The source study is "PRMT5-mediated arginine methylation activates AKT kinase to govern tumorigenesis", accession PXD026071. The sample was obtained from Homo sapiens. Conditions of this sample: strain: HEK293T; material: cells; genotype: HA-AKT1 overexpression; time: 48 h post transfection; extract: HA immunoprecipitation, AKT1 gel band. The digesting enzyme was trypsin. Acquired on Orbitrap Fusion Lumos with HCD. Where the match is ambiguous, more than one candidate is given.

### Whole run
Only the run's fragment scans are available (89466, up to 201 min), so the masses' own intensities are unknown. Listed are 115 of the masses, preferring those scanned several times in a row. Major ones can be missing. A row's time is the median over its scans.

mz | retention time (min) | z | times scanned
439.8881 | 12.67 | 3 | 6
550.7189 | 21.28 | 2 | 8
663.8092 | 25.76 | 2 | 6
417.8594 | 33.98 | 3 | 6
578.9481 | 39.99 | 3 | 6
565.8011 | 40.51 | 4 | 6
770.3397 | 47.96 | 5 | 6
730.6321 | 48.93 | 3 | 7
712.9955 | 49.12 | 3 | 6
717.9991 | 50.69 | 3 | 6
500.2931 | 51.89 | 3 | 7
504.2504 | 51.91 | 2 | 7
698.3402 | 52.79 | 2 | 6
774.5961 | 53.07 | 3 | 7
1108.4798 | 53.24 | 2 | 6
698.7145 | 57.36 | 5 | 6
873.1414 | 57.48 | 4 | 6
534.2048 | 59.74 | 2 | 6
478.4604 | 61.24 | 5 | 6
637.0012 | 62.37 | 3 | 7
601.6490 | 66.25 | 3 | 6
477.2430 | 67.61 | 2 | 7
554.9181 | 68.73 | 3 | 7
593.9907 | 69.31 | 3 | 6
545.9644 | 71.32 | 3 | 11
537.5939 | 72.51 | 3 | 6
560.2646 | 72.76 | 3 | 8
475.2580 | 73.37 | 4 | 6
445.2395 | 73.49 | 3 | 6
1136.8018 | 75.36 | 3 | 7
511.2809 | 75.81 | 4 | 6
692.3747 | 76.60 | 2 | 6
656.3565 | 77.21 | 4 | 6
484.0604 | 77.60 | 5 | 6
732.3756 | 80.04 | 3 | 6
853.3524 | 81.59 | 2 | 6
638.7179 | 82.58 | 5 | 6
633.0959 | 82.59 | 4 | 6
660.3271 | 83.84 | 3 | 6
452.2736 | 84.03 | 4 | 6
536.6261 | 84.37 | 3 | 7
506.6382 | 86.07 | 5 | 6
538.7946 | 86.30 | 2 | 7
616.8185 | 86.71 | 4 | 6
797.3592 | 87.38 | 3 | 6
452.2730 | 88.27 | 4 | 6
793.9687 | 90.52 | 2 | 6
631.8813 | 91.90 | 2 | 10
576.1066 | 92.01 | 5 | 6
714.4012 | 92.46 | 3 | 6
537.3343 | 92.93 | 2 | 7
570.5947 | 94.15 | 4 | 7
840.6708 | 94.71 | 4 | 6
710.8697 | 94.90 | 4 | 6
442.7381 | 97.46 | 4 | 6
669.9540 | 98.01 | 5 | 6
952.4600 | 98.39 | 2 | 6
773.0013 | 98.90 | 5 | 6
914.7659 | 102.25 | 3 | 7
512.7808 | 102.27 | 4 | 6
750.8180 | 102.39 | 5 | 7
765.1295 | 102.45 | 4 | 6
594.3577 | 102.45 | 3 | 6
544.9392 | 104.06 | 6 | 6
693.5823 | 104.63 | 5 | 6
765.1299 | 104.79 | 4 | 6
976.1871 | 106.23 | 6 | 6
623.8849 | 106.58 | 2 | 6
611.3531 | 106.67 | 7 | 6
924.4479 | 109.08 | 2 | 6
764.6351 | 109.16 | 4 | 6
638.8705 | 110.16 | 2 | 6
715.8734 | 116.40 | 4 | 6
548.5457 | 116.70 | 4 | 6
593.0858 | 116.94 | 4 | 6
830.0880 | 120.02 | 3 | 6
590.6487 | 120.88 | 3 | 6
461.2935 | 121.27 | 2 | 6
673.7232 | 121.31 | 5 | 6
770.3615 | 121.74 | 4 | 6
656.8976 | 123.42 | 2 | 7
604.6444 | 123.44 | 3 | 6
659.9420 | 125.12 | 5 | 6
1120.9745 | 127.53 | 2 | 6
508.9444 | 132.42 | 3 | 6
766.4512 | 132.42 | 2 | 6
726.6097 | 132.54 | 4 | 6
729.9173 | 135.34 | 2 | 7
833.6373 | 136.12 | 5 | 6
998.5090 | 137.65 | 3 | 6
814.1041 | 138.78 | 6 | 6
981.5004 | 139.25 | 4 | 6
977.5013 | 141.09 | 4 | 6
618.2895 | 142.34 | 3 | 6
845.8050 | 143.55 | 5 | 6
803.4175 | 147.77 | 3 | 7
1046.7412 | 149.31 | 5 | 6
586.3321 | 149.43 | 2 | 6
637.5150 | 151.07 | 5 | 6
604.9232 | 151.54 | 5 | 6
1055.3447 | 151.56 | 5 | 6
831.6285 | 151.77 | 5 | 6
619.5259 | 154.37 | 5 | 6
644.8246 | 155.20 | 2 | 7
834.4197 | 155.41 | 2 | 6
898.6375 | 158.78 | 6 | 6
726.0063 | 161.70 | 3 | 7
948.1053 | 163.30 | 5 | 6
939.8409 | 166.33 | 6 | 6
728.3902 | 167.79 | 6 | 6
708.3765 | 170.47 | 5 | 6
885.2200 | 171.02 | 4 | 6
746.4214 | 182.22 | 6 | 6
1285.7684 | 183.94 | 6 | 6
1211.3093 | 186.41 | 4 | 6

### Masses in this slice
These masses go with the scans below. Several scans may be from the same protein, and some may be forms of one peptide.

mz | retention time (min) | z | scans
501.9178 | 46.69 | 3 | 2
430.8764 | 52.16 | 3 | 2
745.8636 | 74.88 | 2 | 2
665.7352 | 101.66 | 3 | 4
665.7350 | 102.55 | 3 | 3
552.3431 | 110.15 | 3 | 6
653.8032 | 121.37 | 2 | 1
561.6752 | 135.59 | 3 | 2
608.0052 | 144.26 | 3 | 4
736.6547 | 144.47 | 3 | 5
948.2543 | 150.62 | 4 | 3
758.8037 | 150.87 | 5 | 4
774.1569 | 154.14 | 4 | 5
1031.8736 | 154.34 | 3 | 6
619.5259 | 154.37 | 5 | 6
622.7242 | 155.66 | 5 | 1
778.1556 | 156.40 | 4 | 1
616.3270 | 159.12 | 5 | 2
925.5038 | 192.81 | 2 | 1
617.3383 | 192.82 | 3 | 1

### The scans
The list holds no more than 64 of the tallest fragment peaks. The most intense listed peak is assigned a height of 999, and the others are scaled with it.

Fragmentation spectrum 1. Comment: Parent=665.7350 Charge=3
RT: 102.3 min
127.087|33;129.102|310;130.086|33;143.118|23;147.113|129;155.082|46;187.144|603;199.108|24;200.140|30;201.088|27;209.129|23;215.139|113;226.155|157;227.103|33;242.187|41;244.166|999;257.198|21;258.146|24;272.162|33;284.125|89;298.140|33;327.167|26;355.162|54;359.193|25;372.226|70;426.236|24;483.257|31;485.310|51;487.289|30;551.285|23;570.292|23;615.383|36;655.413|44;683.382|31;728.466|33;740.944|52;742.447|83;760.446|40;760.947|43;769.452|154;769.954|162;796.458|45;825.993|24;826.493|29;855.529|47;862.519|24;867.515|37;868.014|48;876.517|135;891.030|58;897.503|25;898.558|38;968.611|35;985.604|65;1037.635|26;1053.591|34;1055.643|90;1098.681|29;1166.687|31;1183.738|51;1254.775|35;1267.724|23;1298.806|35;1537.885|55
Best candidate: TLGPEAKSLLSGLLKKDPK 99%
From: RAC-alpha serine/threonine-protein kinase (AKT1, P31749)
Assigned peaks: 147.113 is y1 | 244.166 is y2 | 359.193 is y3 | 487.289 is y4 | 615.383 is y5 | 728.466 is y6 | 985.604 is y9 | 1098.681 is y10 | 1298.806 is y12 | 862.519 is y16^2 | 891.030 is y17^2 | 215.139 is b2 | 272.162 is b3 | 897.503 is b9 | 1267.724 is b13 | 876.517 is b17^2 | 129.102 is y1-H2O | 130.086 is y1-NH3 | 226.155 is y2-H2O | 551.285 is b6-H2O | 867.515 is b17-H2O^2 | 187.144 is a2 | 127.087 is internal GP-CO | 155.082 is internal GP | 199.108 is internal PE-CO | 200.140 is internal AK | 201.088 is internal EA | 227.103 is internal PE | 242.187 is internal LK | 257.198 is internal KK | 258.146 is internal LSG | 284.125 is internal GPE | 298.140 is internal PEA | 355.162 is internal GPEA | 372.226 is internal KKD | 426.236 is internal PEAK | 485.310 is internal LKKD | 868.014 is b17-H2O^2 M+1

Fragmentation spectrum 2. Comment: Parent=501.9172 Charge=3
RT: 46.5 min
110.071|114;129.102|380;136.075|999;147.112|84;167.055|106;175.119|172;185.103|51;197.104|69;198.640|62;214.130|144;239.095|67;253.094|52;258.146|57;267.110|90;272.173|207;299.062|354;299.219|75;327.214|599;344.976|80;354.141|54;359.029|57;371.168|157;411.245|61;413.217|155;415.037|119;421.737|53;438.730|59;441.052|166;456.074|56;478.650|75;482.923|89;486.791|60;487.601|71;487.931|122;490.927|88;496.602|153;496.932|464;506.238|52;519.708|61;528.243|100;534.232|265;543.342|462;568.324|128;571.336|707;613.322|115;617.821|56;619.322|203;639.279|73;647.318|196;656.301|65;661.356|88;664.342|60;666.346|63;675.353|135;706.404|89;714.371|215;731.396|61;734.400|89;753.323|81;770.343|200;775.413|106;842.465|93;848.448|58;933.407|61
Best candidate: GRLPFYNQDHEK 99%
From: RAC-alpha serine/threonine-protein kinase (AKT1, P31749) (or a close relative)
Assigned peaks: 147.112 is y1 | 413.217 is y3 | 528.243 is y4 | 656.301 is y5 | 770.343 is y6 | 933.407 is y7 | 214.130 is b2 | 327.214 is b3 | 571.336 is b5 | 734.400 is b6 | 848.448 is b7 | 129.102 is y1-H2O | 258.146 is y2-H2O | 639.279 is y5-NH3 | 753.323 is y6-NH3 | 197.104 is b2-NH3 | 299.219 is a3 | 543.342 is a5 | 706.404 is a6 | 110.071 is imm. H | 136.075 is imm. Y

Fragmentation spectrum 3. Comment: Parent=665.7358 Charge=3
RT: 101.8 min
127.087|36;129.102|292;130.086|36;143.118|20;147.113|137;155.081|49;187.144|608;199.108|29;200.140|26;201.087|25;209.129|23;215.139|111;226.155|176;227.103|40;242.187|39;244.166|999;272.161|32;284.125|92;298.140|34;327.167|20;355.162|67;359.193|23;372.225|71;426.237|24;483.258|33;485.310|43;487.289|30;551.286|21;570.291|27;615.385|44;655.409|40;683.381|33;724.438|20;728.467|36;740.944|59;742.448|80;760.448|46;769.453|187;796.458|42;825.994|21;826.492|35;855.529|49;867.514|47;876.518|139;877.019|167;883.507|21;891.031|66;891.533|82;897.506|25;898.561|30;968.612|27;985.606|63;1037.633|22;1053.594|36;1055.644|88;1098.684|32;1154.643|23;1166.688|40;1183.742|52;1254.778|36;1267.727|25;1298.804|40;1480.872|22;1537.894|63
The same precursor as scan 1. The peaks in common include scan 1's y3, y4, y5, y6, y9, y10, y12 and y17^2.
Best candidate: TLGPEAKSLLSGLLKKDPK 99%
From: RAC-alpha serine/threonine-protein kinase (AKT1, P31749)
Assigned peaks: 147.113 is y1 | 244.166 is y2 | 359.193 is y3 | 487.289 is y4 | 615.385 is y5 | 728.467 is y6 | 985.606 is y9 | 1098.684 is y10 | 1298.804 is y12 | 891.031 is y17^2 | 215.139 is b2 | 272.161 is b3 | 897.506 is b9 | 1154.643 is b12 | 1267.727 is b13 | 876.518 is b17^2 | 129.102 is y1-H2O | 130.086 is y1-NH3 | 226.155 is y2-H2O | 551.286 is b6-H2O | 867.514 is b17-H2O^2 | 187.144 is a2 | 127.087 is internal GP-CO | 155.081 is internal GP | 199.108 is internal PE-CO | 200.140 is internal AK | 201.087 is internal EA | 227.103 is internal PE | 242.187 is internal LK | 284.125 is internal GPE | 298.140 is internal PEA | 355.162 is internal GPEA | 372.225 is internal KKD | 426.237 is internal PEAK | 485.310 is internal LKKD | 877.019 is b17^2 M+1 | 891.533 is y17^2 M+1

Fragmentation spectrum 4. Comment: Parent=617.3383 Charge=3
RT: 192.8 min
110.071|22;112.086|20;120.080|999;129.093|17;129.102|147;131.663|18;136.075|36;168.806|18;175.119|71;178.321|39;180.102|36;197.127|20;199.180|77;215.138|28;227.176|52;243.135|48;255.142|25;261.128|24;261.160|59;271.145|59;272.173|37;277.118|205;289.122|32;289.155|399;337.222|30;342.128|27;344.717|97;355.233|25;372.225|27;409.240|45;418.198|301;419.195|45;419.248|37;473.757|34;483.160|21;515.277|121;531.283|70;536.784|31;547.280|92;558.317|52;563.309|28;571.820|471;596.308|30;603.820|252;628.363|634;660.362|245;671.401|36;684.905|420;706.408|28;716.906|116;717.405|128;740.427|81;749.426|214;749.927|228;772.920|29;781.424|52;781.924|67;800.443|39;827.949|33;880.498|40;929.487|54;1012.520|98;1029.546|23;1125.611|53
Best candidate: (fo)-LFELILM(ox)EEIRFPR 85%
From: RAC-alpha serine/threonine-protein kinase (AKT1, P31749) (or a close relative)
Assigned peaks: 175.119 is y1 | 272.173 is y2 | 344.717 is y5^2 | 409.240 is y6^2 | 473.757 is y7^2 | 547.280 is y8^2 | 603.820 is y9^2 | 660.362 is y10^2 | 716.906 is y11^2 | 781.424 is y12^2 | 289.155 is b2 | 418.198 is b3 | 531.283 is b4 | 255.142 is y2-NH3 | 558.317 is y4-NH3 | 671.401 is y5-NH3 | 800.443 is y6-NH3 | 929.487 is y7-NH3 | 1029.546 is y8-CH4SO | 515.277 is y8-CH4SO^2 | 571.820 is y9-CH4SO^2 | 628.363 is y10-CH4SO^2 | 684.905 is y11-CH4SO^2 | 749.426 is y12-CH4SO^2 | 772.920 is y12-NH3^2 | 271.145 is b2-H2O | 261.160 is a2 | 199.180 is internal LI-CO | 215.138 is internal EL-CO | 227.176 is internal LI | 243.135 is internal EL | 261.128 is internal LM(ox) | 277.118 is internal FE | 112.086 is imm. R-NH3 | 120.080 is imm. F | 717.405 is y11^2 M+1 | 749.927 is y12-CH4SO^2 M+1 | 781.924 is y12^2 M+1

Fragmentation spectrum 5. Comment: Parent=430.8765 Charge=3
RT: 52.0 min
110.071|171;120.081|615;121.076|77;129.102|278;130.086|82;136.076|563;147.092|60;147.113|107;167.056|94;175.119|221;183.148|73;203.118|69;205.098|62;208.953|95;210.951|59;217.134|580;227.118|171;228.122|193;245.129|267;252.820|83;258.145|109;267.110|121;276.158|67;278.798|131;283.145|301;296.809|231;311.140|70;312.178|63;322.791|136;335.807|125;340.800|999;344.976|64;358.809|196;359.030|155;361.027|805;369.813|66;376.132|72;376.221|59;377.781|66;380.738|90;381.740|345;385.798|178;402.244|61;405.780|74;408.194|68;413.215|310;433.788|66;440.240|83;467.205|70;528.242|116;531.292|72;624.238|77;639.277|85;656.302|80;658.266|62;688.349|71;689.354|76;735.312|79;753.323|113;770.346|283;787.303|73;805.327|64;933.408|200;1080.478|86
Against scan 2, the neutral mass is about 213.12 Da lighter. Recurring here: that scan's y1, y3, y4, y5, y6 and y7.
Best candidate: LPFYNQDHEK 99%
From: RAC-alpha serine/threonine-protein kinase (AKT1, P31749) (or a close relative)
Assigned peaks: 147.113 is y1 | 276.158 is y2 | 413.215 is y3 | 528.242 is y4 | 656.302 is y5 | 770.346 is y6 | 933.408 is y7 | 467.205 is y7^2 | 1080.478 is y8 | 129.102 is y1-H2O | 130.086 is y1-NH3 | 258.145 is y2-H2O | 639.277 is y5-NH3 | 753.323 is y6-NH3 | 183.148 is a2 | 408.194 is internal PFY | 110.071 is imm. H | 120.081 is imm. F | 136.076 is imm. Y

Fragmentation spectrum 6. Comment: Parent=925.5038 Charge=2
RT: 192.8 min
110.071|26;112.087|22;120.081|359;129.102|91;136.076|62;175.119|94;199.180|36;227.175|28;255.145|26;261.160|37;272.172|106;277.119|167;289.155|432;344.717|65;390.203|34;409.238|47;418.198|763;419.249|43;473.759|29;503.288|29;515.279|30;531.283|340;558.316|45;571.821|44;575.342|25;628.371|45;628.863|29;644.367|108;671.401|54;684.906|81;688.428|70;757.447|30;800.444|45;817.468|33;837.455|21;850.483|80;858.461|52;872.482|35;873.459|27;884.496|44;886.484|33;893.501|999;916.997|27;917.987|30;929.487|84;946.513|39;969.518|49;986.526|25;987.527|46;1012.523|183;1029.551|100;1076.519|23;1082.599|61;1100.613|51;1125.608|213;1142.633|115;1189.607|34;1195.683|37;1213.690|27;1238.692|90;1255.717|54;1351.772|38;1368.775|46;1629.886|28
The same neutral mass as scan 4, at another charge and at about the same time. Recurring here: that scan's b2, b3, b4, y1, y2 and y7^2.
Best candidate: (fo)-LFELILM(ox)EEIRFPR 90%
From: RAC-alpha serine/threonine-protein kinase (AKT1, P31749) (or a close relative)
Assigned peaks: 175.119 is y1 | 272.172 is y2 | 575.342 is y4 | 688.428 is y5 | 817.468 is y6 | 946.513 is y7 | 473.759 is y7^2 | 289.155 is b2 | 418.198 is b3 | 531.283 is b4 | 644.367 is b5 | 757.447 is b6 | 255.145 is y2-NH3 | 558.316 is y4-NH3 | 671.401 is y5-NH3 | 800.444 is y6-NH3 | 929.487 is y7-NH3 | 1029.551 is y8-CH4SO | 1076.519 is y8-NH3 | 1142.633 is y9-CH4SO | 1189.607 is y9-NH3 | 1255.717 is y10-CH4SO | 261.160 is a2 | 390.203 is a3 | 503.288 is a4 | 893.501 is precursor-CH4SO^2 | 199.180 is internal LI-CO | 227.175 is internal LI | 277.119 is internal FE | 112.087 is imm. R-NH3 | 120.081 is imm. F

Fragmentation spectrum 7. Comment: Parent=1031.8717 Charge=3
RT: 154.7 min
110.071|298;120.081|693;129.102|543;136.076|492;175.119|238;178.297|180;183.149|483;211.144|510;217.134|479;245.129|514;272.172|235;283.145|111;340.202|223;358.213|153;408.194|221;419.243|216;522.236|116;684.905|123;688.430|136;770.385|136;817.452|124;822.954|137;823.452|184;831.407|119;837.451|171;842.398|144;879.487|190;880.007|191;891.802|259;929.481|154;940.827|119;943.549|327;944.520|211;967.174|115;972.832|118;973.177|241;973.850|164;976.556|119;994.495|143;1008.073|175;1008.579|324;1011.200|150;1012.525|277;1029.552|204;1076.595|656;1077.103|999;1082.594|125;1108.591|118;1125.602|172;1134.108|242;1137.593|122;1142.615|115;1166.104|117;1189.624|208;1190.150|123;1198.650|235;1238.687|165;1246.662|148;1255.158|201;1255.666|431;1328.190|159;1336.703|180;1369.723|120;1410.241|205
Compared with scan 6, this peptide measures about 1243.60 Da heavier. The peaks in common include scan 6's y1, y2, y5 and y6.
Best candidate: LPFYNQDHEKLFELILM(ox)EEIRFPR 90%
From: RAC-alpha serine/threonine-protein kinase (AKT1, P31749)
Assigned peaks: 175.119 is y1 | 272.172 is y2 | 419.243 is y3 | 688.430 is y5 | 817.452 is y6 | 1108.591 is y17^2 | 1166.104 is y18^2 | 211.144 is b2 | 358.213 is b3 | 831.407 is b13^2 | 929.481 is y7-NH3 | 1029.552 is y8-CH4SO | 1189.624 is y9-NH3 | 1076.595 is y17-CH4SO^2 | 1134.108 is y18-CH4SO^2 | 340.202 is b3-H2O | 183.149 is a2 | 408.194 is internal PFY | 522.236 is internal PFYN | 110.071 is imm. H | 120.081 is imm. F | 136.076 is imm. Y | 1077.103 is y17-CH4SO^2 M+1

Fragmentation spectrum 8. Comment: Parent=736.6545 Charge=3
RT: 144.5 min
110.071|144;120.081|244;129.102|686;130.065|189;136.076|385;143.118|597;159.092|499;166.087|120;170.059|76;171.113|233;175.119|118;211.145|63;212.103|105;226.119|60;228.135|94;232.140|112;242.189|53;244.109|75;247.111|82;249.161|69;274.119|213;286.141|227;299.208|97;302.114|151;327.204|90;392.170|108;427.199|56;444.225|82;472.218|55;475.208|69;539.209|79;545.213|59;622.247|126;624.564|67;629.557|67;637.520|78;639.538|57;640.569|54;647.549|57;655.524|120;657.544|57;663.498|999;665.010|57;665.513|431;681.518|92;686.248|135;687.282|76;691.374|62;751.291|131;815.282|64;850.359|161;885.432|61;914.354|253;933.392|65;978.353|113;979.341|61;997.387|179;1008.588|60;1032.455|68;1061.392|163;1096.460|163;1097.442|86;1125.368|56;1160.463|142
Best candidate: AVDWWGLGVVM(ox)YEMM(diox)C(cam)GR 45%; else AVDWWGLGVVM(ox)YEM(diox)MC(cam)GR 40%
Localization is not certain.
From: RAC-alpha serine/threonine-protein kinase (AKT1, P31749) (or a close relative)
Assigned peaks (top candidate): 175.119 is y1 | 232.140 is y2 | 392.170 is y3 | 686.248 is y5 | 815.282 is y6 | 978.353 is y7 | 1125.368 is y8 | 171.113 is b2 | 286.141 is b3 | 472.218 is b4 | 885.432 is b8 | 143.118 is a2 | 444.225 is a4 | 228.135 is internal GLG | 327.204 is internal GLGV | 545.213 is internal DWWG | 136.076 is imm. Y | 159.092 is imm. W

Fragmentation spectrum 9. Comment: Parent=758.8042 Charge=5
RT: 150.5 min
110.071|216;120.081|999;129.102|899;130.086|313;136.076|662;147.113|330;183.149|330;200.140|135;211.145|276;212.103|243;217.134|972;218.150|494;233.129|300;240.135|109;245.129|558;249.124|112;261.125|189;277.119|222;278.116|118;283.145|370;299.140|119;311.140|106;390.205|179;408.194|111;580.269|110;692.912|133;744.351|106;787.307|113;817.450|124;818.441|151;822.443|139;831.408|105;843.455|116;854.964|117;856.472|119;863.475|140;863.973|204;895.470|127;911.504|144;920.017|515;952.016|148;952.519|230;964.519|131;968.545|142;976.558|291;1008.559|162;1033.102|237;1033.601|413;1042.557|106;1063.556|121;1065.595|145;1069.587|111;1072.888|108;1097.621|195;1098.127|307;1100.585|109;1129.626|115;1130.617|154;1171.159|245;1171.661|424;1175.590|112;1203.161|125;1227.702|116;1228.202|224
Against scan 7, this peptide measures about 696.39 Da heavier. Recurring here: scan 7's b2 and b13^2. Shifted by that mass: that scan's y2 to 968.545 (y9 here).
Best candidate: LPFYNQDHEKLFELILM(ox)EEIRFPRTLGPEAK 90%
From: RAC-alpha serine/threonine-protein kinase (AKT1, P31749)
Assigned peaks: 147.113 is y1 | 218.150 is y2 | 968.545 is y9 | 692.912 is y12^2 | 895.470 is y15^2 | 952.016 is y16^2 | 1008.559 is y17^2 | 1129.626 is y19^2 | 1203.161 is y20^2 | 211.145 is b2 | 831.408 is b13^2 | 129.102 is y1-H2O | 130.086 is y1-NH3 | 200.140 is y2-H2O | 1097.621 is y10-H2O | 863.475 is y15-CH4SO^2 | 920.017 is y16-CH4SO^2 | 976.558 is y17-CH4SO^2 | 1171.159 is y20-CH4SO^2 | 183.149 is a2 | 390.205 is internal LFE | 408.194 is internal PFY | 110.071 is imm. H | 120.081 is imm. F | 136.076 is imm. Y | 863.973 is y15-CH4SO^2 M+1 | 952.519 is y16^2 M+1 | 1171.661 is y20-CH4SO^2 M+1

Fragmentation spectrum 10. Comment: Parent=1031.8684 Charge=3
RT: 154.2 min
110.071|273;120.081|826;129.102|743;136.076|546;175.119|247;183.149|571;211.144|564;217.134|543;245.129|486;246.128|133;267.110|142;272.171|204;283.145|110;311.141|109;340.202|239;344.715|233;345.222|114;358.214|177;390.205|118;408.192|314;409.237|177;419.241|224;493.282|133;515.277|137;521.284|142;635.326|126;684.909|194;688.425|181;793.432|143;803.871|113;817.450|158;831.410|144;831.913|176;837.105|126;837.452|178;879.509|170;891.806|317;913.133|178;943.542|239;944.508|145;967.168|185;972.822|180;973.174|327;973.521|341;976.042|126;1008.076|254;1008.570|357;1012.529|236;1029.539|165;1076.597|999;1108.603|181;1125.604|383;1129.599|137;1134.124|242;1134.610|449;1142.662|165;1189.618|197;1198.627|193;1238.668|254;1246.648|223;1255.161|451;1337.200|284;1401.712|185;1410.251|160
The same precursor as scan 7. The peaks in common include that scan's b2, b3, b13^2, y1, y2, y3, y5 and y17^2.
Best candidate: LPFYNQDHEKLFELILM(ox)EEIRFPR 90%
From: RAC-alpha serine/threonine-protein kinase (AKT1, P31749)
Assigned peaks: 175.119 is y1 | 272.171 is y2 | 419.241 is y3 | 688.425 is y5 | 344.715 is y5^2 | 409.237 is y6^2 | 1108.603 is y17^2 | 211.144 is b2 | 358.214 is b3 | 521.284 is b4 | 635.326 is b5 | 831.410 is b13^2 | 1189.618 is y9-NH3 | 1076.597 is y17-CH4SO^2 | 340.202 is b3-H2O | 183.149 is a2 | 493.282 is a4 | 390.205 is internal LFE | 408.192 is internal PFY | 110.071 is imm. H | 120.081 is imm. F | 136.076 is imm. Y | 831.913 is b13^2 M+1

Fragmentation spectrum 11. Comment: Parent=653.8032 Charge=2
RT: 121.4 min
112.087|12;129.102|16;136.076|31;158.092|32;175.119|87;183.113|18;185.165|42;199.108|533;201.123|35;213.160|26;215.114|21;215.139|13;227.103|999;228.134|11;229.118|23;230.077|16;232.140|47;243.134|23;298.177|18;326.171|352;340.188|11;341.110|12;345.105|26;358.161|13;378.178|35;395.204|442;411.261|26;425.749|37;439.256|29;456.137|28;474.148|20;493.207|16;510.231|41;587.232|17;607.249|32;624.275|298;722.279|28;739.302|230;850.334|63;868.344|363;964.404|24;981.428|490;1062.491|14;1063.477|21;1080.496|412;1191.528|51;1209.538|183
Best candidate: PEVLEDNDYGR 99%
From: RAC-alpha serine/threonine-protein kinase (AKT1, P31749) (or a close relative)
Assigned peaks: 175.119 is y1 | 232.140 is y2 | 395.204 is y3 | 510.231 is y4 | 624.275 is y5 | 739.302 is y6 | 868.344 is y7 | 981.428 is y8 | 1080.496 is y9 | 1209.538 is y10 | 227.103 is b2 | 326.171 is b3 | 439.256 is b4 | 158.092 is y1-NH3 | 215.114 is y2-NH3 | 378.178 is y3-NH3 | 493.207 is y4-NH3 | 607.249 is y5-NH3 | 722.279 is y6-NH3 | 850.334 is y7-H2O | 964.404 is y8-NH3 | 1062.491 is y9-H2O | 1063.477 is y9-NH3 | 1191.528 is y10-H2O | 199.108 is a2 | 298.177 is a3 | 411.261 is a4 | 185.165 is internal VL-CO | 201.123 is internal EV-CO | 213.160 is internal VL | 215.139 is internal LE-CO | 229.118 is internal EV | 230.077 is internal DN | 243.134 is internal LE | 345.105 is internal DND | 358.161 is internal LED | 474.148 is internal EDND | 112.087 is imm. R-NH3 | 136.076 is imm. Y

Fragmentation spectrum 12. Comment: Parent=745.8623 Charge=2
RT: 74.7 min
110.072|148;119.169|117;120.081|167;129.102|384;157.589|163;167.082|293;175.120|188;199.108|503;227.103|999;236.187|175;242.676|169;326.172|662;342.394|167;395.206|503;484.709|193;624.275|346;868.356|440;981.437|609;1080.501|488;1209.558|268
Against scan 11, the neutral mass is about 184.12 Da heavier. The peaks in common include that scan's y1, y3, y5, y7, y8, y9 and y10.
Best candidate: LAPEVLEDNDYGR 99%
From: RAC-alpha serine/threonine-protein kinase (AKT1, P31749) (or a close relative)
Assigned peaks: 175.120 is y1 | 395.206 is y3 | 624.275 is y5 | 868.356 is y7 | 981.437 is y8 | 1080.501 is y9 | 1209.558 is y10 | 199.108 is internal PE-CO | 227.103 is internal PE | 326.172 is internal PEV

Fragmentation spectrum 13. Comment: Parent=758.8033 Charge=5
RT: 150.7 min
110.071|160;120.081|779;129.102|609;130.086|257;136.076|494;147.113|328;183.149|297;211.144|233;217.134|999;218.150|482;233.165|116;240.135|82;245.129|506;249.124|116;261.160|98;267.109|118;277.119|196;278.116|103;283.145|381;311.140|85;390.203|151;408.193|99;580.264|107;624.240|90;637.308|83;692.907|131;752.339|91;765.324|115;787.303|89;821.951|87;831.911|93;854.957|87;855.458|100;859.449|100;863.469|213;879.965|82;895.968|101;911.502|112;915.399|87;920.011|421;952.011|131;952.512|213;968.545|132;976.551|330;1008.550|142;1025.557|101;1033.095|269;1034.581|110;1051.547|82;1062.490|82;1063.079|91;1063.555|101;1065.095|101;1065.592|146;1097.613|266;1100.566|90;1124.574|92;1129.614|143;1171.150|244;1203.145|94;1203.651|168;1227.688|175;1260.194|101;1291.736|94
Same precursor as scan 9 and at about the same time. Recurring here: that scan's y1, y2, y9, y12^2, y16^2, y17^2, y19^2 and y20^2.
Best candidate: LPFYNQDHEKLFELILM(ox)EEIRFPRTLGPEAK 90%
From: RAC-alpha serine/threonine-protein kinase (AKT1, P31749)
Assigned peaks: 147.113 is y1 | 218.150 is y2 | 968.545 is y9 | 692.907 is y12^2 | 821.951 is y14^2 | 952.011 is y16^2 | 1008.550 is y17^2 | 1065.095 is y18^2 | 1129.614 is y19^2 | 1203.145 is y20^2 | 211.144 is b2 | 129.102 is y1-H2O | 130.086 is y1-NH3 | 1097.613 is y10-H2O | 920.011 is y16-CH4SO^2 | 976.551 is y17-CH4SO^2 | 1033.095 is y18-CH4SO^2 | 1171.150 is y20-CH4SO^2 | 183.149 is a2 | 390.203 is internal LFE | 408.193 is internal PFY | 765.324 is internal PFYNQD | 110.071 is imm. H | 120.081 is imm. F | 136.076 is imm. Y | 952.512 is y16^2 M+1 | 1065.592 is y18^2 M+1 | 1203.651 is y20^2 M+1

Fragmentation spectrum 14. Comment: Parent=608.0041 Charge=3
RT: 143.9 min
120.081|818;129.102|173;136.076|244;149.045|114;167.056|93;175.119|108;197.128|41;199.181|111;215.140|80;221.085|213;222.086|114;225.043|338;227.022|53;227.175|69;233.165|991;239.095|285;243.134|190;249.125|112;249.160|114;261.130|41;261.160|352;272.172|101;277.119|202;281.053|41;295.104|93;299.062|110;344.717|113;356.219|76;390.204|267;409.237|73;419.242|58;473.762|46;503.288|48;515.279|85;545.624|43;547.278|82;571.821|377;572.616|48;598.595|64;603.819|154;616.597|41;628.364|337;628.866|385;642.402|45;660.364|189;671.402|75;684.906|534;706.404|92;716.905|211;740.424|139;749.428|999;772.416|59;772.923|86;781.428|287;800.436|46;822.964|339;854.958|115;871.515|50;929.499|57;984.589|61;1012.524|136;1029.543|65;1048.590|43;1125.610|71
Compared with scan 6, this peptide measures about 28.00 Da lighter. The peaks in common include that scan's y1, y2 and y7^2. Shifted by that mass: scan 6's b2 to 261.160, b3 to 390.204, b4 to 503.288.
Best candidate: LFELILM(ox)EEIRFPR 99%
From: RAC-alpha serine/threonine-protein kinase (AKT1, P31749) (or a close relative)
Assigned peaks: 175.119 is y1 | 272.172 is y2 | 419.242 is y3 | 344.717 is y5^2 | 409.237 is y6^2 | 473.762 is y7^2 | 547.278 is y8^2 | 603.819 is y9^2 | 660.364 is y10^2 | 716.905 is y11^2 | 781.428 is y12^2 | 854.958 is y13^2 | 261.160 is b2 | 390.204 is b3 | 503.288 is b4 | 671.402 is y5-NH3 | 800.436 is y6-NH3 | 515.279 is y8-CH4SO^2 | 571.821 is y9-CH4SO^2 | 628.364 is y10-CH4SO^2 | 684.906 is y11-CH4SO^2 | 749.428 is y12-CH4SO^2 | 772.416 is y12-H2O^2 | 822.964 is y13-CH4SO^2 | 233.165 is a2 | 356.219 is internal ELI | 120.081 is imm. F | 628.866 is y10-CH4SO^2 M+1 | 772.923 is y12-H2O^2 M+1

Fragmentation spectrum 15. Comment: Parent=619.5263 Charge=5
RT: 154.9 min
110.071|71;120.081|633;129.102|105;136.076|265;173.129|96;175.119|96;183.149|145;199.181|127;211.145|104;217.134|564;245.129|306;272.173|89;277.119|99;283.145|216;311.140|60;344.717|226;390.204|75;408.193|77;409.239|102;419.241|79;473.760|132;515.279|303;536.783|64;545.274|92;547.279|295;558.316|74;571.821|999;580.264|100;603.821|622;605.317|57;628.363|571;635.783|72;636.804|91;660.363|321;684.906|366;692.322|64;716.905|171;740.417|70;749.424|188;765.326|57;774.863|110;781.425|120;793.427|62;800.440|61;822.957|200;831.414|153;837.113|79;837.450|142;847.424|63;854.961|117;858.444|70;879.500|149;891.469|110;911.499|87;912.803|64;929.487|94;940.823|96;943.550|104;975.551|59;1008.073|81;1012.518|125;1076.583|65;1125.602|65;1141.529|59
The same neutral mass as scan 7, in a different charge state and at about the same time. Recurring here: that scan's b2, y1, y2 and y3.
Best candidate: LPFYNQDHEKLFELILM(ox)EEIRFPR 99%
From: RAC-alpha serine/threonine-protein kinase (AKT1, P31749)
Assigned peaks: 175.119 is y1 | 272.173 is y2 | 419.241 is y3 | 344.717 is y5^2 | 409.239 is y6^2 | 473.760 is y7^2 | 547.279 is y8^2 | 603.821 is y9^2 | 660.363 is y10^2 | 716.905 is y11^2 | 781.425 is y12^2 | 854.961 is y13^2 | 911.499 is y14^2 | 975.551 is y15^2 | 858.444 is y20^3 | 912.803 is y21^3 | 211.145 is b2 | 636.804 is b10^2 | 558.316 is y4-NH3 | 800.440 is y6-NH3 | 929.487 is y7-NH3 | 515.279 is y8-CH4SO^2 | 571.821 is y9-CH4SO^2 | 628.363 is y10-CH4SO^2 | 684.906 is y11-CH4SO^2 | 749.424 is y12-CH4SO^2 | 822.957 is y13-CH4SO^2 | 879.500 is y14-CH4SO^2 | 943.550 is y15-CH4SO^2 | 183.149 is a2 | 217.134 is internal PF-CO | 245.129 is internal PF | 277.119 is internal FE | 283.145 is internal FY-CO | 311.140 is internal FY | 390.204 is internal LFE | 408.193 is internal PFY | 765.326 is internal PFYNQD | 110.071 is imm. H | 120.081 is imm. F | 136.076 is imm. Y

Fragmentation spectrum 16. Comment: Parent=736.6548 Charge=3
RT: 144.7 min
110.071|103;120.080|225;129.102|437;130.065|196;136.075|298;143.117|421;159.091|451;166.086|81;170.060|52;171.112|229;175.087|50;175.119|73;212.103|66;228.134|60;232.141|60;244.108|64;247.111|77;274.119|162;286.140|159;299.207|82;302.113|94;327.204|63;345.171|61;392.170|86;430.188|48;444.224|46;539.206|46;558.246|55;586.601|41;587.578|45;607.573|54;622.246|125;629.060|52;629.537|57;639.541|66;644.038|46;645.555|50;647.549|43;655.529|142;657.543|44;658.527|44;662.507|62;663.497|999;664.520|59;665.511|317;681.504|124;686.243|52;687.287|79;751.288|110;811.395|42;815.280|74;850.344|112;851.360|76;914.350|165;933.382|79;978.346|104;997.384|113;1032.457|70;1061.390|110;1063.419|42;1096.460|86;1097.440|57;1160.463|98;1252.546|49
Best candidate: AVDWWGLGVVM(ox)YEMM(diox)C(cam)GR 15%; else AVDWWGLGVVM(ox)YEM(diox)MC(cam)GR 15%
Localization is not certain.
From: RAC-alpha serine/threonine-protein kinase (AKT1, P31749) (or a close relative), if the peptide is right
Assigned peaks (top candidate): 175.119 is y1 | 232.141 is y2 | 392.170 is y3 | 686.243 is y5 | 815.280 is y6 | 978.346 is y7 | 171.112 is b2 | 286.140 is b3 | 1061.390 is y8-CH4SO | 143.117 is a2 | 228.134 is internal GLG | 327.204 is internal GLGV | 430.188 is internal WWG | 136.075 is imm. Y | 159.091 is imm. W

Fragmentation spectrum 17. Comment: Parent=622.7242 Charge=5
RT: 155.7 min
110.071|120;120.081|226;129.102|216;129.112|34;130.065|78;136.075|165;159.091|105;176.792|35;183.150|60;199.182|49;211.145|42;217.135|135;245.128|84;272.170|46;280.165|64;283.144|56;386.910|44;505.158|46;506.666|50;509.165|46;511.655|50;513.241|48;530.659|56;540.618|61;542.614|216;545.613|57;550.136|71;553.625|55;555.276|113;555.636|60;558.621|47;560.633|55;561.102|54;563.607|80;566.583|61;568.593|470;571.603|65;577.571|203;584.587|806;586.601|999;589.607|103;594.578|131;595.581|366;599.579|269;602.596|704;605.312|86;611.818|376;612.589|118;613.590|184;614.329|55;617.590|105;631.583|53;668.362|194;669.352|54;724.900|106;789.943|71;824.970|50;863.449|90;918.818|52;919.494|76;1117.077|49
Best candidate: LPFYNQDHEKLFELILM(diox)EEIRFPR 35%
From: RAC-alpha serine/threonine-protein kinase (AKT1, P31749), if the peptide is right
Assigned peaks: 272.170 is y2 | 555.276 is y8^2 | 611.818 is y9^2 | 668.362 is y10^2 | 724.900 is y11^2 | 919.494 is y14^2 | 211.145 is b2 | 183.150 is a2 | 110.071 is imm. H | 120.081 is imm. F | 136.075 is imm. Y

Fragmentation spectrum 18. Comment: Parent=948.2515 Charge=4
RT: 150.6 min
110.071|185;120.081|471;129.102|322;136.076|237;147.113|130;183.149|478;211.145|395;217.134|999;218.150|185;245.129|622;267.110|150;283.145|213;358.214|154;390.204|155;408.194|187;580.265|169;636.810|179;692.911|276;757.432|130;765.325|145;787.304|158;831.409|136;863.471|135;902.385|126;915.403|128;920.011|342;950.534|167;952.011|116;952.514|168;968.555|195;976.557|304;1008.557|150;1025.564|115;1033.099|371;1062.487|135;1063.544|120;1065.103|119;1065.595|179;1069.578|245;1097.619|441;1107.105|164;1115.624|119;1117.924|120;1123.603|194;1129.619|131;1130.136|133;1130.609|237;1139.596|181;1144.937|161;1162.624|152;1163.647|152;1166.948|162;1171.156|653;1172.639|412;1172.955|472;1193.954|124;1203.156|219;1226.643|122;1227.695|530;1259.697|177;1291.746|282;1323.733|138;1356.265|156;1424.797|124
Same neutral mass as scan 13, in a different charge state and at about the same time. The peaks in common include scan 13's y2, y9, y12^2, y16^2, y17^2, y18^2, y19^2 and y20^2.
Best candidate: LPFYNQDHEKLFELILM(ox)EEIRFPRTLGPEAK 99%
From: RAC-alpha serine/threonine-protein kinase (AKT1, P31749)
Assigned peaks: 147.113 is y1 | 218.150 is y2 | 968.555 is y9 | 1115.624 is y10 | 692.911 is y12^2 | 757.432 is y13^2 | 952.011 is y16^2 | 1008.557 is y17^2 | 1065.103 is y18^2 | 1129.619 is y19^2 | 1203.156 is y20^2 | 1259.697 is y21^2 | 1323.733 is y22^2 | 1144.937 is y28^3 | 1193.954 is y29^3 | 211.145 is b2 | 358.214 is b3 | 636.810 is b10^2 | 831.409 is b13^2 | 129.102 is y1-H2O | 950.534 is y9-H2O | 1097.619 is y10-H2O | 920.011 is y16-CH4SO^2 | 976.557 is y17-CH4SO^2 | 1033.099 is y18-CH4SO^2 | 1171.156 is y20-CH4SO^2 | 1227.695 is y21-CH4SO^2 | 1291.746 is y22-CH4SO^2 | 183.149 is a2 | 390.204 is internal LFE | 408.194 is internal PFY | 765.325 is internal PFYNQD | 110.071 is imm. H | 120.081 is imm. F | 136.076 is imm. Y | 952.514 is y16^2 M+1 | 1065.595 is y18^2 M+1

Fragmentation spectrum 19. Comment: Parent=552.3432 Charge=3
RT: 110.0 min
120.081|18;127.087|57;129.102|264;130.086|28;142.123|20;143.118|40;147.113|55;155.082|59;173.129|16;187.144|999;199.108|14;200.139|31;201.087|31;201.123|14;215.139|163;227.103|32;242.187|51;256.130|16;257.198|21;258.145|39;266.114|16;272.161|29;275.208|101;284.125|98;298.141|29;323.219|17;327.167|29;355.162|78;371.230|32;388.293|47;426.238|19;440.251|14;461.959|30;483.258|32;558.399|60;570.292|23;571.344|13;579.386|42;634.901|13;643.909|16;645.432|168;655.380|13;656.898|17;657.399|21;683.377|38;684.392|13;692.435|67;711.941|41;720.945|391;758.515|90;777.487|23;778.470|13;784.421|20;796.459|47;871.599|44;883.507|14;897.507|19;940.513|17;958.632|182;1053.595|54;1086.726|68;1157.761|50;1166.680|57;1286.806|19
Compared with scan 1, this peptide measures about 340.18 Da lighter. Shared peaks include scan 1's b2, b3, b9 and y1. Shifted by that mass: that scan's y5 to 275.208 (y2 here), y6 to 388.293 (y3 here), y9 to 645.432 (y6 here), y10 to 758.515 (y7 here), y12 to 958.632 (y9 here).
Best candidate: TLGPEAKSLLSGLLKK 99%
From: RAC-alpha serine/threonine-protein kinase (AKT1, P31749)
Assigned peaks: 147.113 is y1 | 275.208 is y2 | 388.293 is y3 | 558.399 is y5 | 645.432 is y6 | 323.219 is y6^2 | 758.515 is y7 | 871.599 is y8 | 958.632 is y9 | 1086.726 is y10 | 1157.761 is y11 | 579.386 is y11^2 | 1286.806 is y12 | 643.909 is y12^2 | 692.435 is y13^2 | 461.959 is y13^3 | 720.945 is y14^2 | 777.487 is y15^2 | 215.139 is b2 | 272.161 is b3 | 784.421 is b8 | 897.507 is b9 | 129.102 is y1-H2O | 130.086 is y1-NH3 | 257.198 is y2-H2O | 634.901 is y12-H2O^2 | 711.941 is y14-H2O^2 | 440.251 is b9-H2O^2 | 187.144 is a2 | 127.087 is internal GP-CO | 155.082 is internal GP | 173.129 is internal SL-CO | 199.108 is internal PE-CO | 200.139 is internal AK | 201.087 is internal EA | 201.123 is internal SL | 227.103 is internal PE | 242.187 is internal LK | 258.145 is internal LSG | 266.114 is internal GPE-H2O | 284.125 is internal GPE | 298.141 is internal PEA | 355.162 is internal GPEA | 371.230 is internal LLSG | 426.238 is internal PEAK

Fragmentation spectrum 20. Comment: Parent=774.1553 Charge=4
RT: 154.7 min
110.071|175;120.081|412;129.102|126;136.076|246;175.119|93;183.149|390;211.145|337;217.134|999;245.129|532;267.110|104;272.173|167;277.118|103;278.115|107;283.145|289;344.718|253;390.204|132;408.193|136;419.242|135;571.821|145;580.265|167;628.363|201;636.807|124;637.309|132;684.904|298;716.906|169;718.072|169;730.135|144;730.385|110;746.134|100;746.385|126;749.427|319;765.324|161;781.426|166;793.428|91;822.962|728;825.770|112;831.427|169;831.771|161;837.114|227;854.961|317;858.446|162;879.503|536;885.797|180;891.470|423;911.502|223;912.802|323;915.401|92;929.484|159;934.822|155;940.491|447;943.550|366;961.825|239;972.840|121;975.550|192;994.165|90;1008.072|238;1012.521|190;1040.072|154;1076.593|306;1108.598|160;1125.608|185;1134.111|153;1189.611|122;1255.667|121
Same neutral mass as scan 7, at another charge and at about the same time. The peaks in common include that scan's b2, y1, y2, y3 and y17^2.
Best candidate: LPFYNQDHEKLFELILM(ox)EEIRFPR 99%
From: RAC-alpha serine/threonine-protein kinase (AKT1, P31749)
Assigned peaks: 175.119 is y1 | 272.173 is y2 | 419.242 is y3 | 344.718 is y5^2 | 716.906 is y11^2 | 781.426 is y12^2 | 854.961 is y13^2 | 911.502 is y14^2 | 975.550 is y15^2 | 1040.072 is y16^2 | 1108.598 is y17^2 | 858.446 is y20^3 | 912.802 is y21^3 | 961.825 is y22^3 | 211.145 is b2 | 636.807 is b10^2 | 929.484 is y7-NH3 | 1189.611 is y9-NH3 | 684.904 is y11-CH4SO^2 | 749.427 is y12-CH4SO^2 | 822.962 is y13-CH4SO^2 | 879.503 is y14-CH4SO^2 | 943.550 is y15-CH4SO^2 | 1008.072 is y16-CH4SO^2 | 183.149 is a2 | 390.204 is internal LFE | 408.193 is internal PFY | 765.324 is internal PFYNQD | 110.071 is imm. H | 120.081 is imm. F | 136.076 is imm. Y | 637.309 is b10^2 M+1

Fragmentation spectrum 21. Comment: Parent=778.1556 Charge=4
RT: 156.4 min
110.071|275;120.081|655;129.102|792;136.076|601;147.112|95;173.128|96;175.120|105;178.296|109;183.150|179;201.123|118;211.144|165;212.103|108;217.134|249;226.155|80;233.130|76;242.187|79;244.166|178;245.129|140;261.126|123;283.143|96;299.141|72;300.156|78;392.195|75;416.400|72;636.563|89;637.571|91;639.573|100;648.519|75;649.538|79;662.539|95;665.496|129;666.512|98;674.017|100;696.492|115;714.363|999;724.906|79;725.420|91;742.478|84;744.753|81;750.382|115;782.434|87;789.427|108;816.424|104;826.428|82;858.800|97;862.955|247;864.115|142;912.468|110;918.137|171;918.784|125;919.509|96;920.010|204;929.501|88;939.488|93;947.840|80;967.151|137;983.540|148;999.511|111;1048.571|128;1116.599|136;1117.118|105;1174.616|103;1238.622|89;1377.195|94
Best candidate: LPFYNQDHEKLFELILM(diox)EEIRFPR 35%
From: RAC-alpha serine/threonine-protein kinase (AKT1, P31749), if the peptide is right
Assigned peaks: 175.120 is y1 | 724.906 is y11^2 | 789.427 is y12^2 | 862.955 is y13^2 | 919.509 is y14^2 | 983.540 is y15^2 | 1116.599 is y17^2 | 918.137 is y21^3 | 967.151 is y22^3 | 999.511 is y23^3 | 211.144 is b2 | 929.501 is y7-NH3 | 183.150 is a2 | 110.071 is imm. H | 120.081 is imm. F | 136.076 is imm. Y | 920.010 is y14^2 M+1

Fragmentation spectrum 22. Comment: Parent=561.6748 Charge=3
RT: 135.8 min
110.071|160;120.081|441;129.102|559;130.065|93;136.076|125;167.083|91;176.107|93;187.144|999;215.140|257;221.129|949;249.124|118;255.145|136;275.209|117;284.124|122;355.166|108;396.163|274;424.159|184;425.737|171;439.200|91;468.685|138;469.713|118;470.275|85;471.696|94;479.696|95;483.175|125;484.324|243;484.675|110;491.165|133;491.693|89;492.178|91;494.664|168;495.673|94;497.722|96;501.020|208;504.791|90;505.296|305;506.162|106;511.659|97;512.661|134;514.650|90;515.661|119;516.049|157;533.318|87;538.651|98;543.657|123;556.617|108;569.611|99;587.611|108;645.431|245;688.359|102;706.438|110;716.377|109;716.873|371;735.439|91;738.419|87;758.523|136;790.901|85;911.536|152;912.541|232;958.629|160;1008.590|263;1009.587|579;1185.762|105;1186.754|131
Best candidate: TLGPEAK(fo)SLLSGLLKK 35%
From: RAC-alpha serine/threonine-protein kinase (AKT1, P31749), if the peptide is right
Assigned peaks: 275.209 is y2 | 645.431 is y6 | 758.523 is y7 | 958.629 is y9 | 1185.762 is y11 | 706.438 is y13^2 | 215.140 is b2 | 129.102 is y1-H2O | 187.144 is a2

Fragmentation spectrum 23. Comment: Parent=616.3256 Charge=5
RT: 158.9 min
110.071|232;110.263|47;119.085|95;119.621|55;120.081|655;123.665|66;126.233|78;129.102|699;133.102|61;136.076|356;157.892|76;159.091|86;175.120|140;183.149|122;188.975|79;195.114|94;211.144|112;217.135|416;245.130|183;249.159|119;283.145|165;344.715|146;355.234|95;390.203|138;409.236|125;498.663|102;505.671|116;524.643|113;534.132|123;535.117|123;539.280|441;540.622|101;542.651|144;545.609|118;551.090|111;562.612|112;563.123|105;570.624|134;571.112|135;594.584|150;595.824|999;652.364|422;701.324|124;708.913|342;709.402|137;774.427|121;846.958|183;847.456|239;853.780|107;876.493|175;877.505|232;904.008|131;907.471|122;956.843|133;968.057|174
Relative to scan 10, this peptide measures about 15.99 Da lighter. Shared peaks include scan 10's b2, y1, y5^2 and y6^2.
Best candidate: LPFYNQDHEKLFELILMEEIRFPR 90%
From: RAC-alpha serine/threonine-protein kinase (AKT1, P31749)
Assigned peaks: 175.120 is y1 | 344.715 is y5^2 | 409.236 is y6^2 | 539.280 is y8^2 | 595.824 is y9^2 | 652.364 is y10^2 | 708.913 is y11^2 | 846.958 is y13^2 | 907.471 is y21^3 | 211.144 is b2 | 183.149 is a2 | 217.135 is internal PF-CO | 245.130 is internal PF | 390.203 is internal LFE | 110.071 is imm. H | 120.081 is imm. F | 136.076 is imm. Y | 847.456 is y13^2 M+1

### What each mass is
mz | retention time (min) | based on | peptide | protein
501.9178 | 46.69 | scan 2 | GRLPFYNQDHEK | AKT1 (or a close relative)
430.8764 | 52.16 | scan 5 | LPFYNQDHEK | AKT1 (or a close relative)
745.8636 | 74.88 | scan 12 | LAPEVLEDNDYGR | AKT1 (or a close relative)
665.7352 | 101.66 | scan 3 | TLGPEAKSLLSGLLKKDPK | AKT1
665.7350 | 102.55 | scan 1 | TLGPEAKSLLSGLLKKDPK | AKT1
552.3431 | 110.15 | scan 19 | TLGPEAKSLLSGLLKK | AKT1
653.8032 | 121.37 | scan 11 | PEVLEDNDYGR | AKT1 (or a close relative)
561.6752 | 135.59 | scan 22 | TLGPEAK(fo)SLLSGLLKK (only a guess) | AKT1, if the peptide is right
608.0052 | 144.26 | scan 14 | LFELILM(ox)EEIRFPR | AKT1 (or a close relative)
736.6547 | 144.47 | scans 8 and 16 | AVDWWGLGVVM(ox)YEMM(diox)C(cam)GR (site uncertain) | AKT1 (or a close relative)
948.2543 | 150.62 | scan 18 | LPFYNQDHEKLFELILM(ox)EEIRFPRTLGPEAK | AKT1
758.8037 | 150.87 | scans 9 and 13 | LPFYNQDHEKLFELILM(ox)EEIRFPRTLGPEAK | AKT1
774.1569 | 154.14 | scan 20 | LPFYNQDHEKLFELILM(ox)EEIRFPR | AKT1
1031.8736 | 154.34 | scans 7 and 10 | LPFYNQDHEKLFELILM(ox)EEIRFPR | AKT1
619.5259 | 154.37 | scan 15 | LPFYNQDHEKLFELILM(ox)EEIRFPR | AKT1
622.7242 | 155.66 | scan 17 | LPFYNQDHEKLFELILM(diox)EEIRFPR (only a guess) | AKT1, if the peptide is right
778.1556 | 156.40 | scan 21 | LPFYNQDHEKLFELILM(diox)EEIRFPR (only a guess) | AKT1, if the peptide is right
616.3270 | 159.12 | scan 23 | LPFYNQDHEKLFELILMEEIRFPR | AKT1
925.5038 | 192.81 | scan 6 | (fo)-LFELILM(ox)EEIRFPR | AKT1 (or a close relative)
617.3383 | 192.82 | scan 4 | (fo)-LFELILM(ox)EEIRFPR | AKT1 (or a close relative)

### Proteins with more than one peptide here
- Scans 1, 2, 3, 4, 5, 6, 7, 8, 9, 10, 11, 12, 13, 14, 15, 18, 19, 20 and 23: 10 peptides of RAC-alpha serine/threonine-protein kinase (AKT1, P31749). These scans cover residues 316-389 of its 480 residues. 6 of the peptides could also come from a close relative. Scans 16, 17, 21 and 22 may belong here too.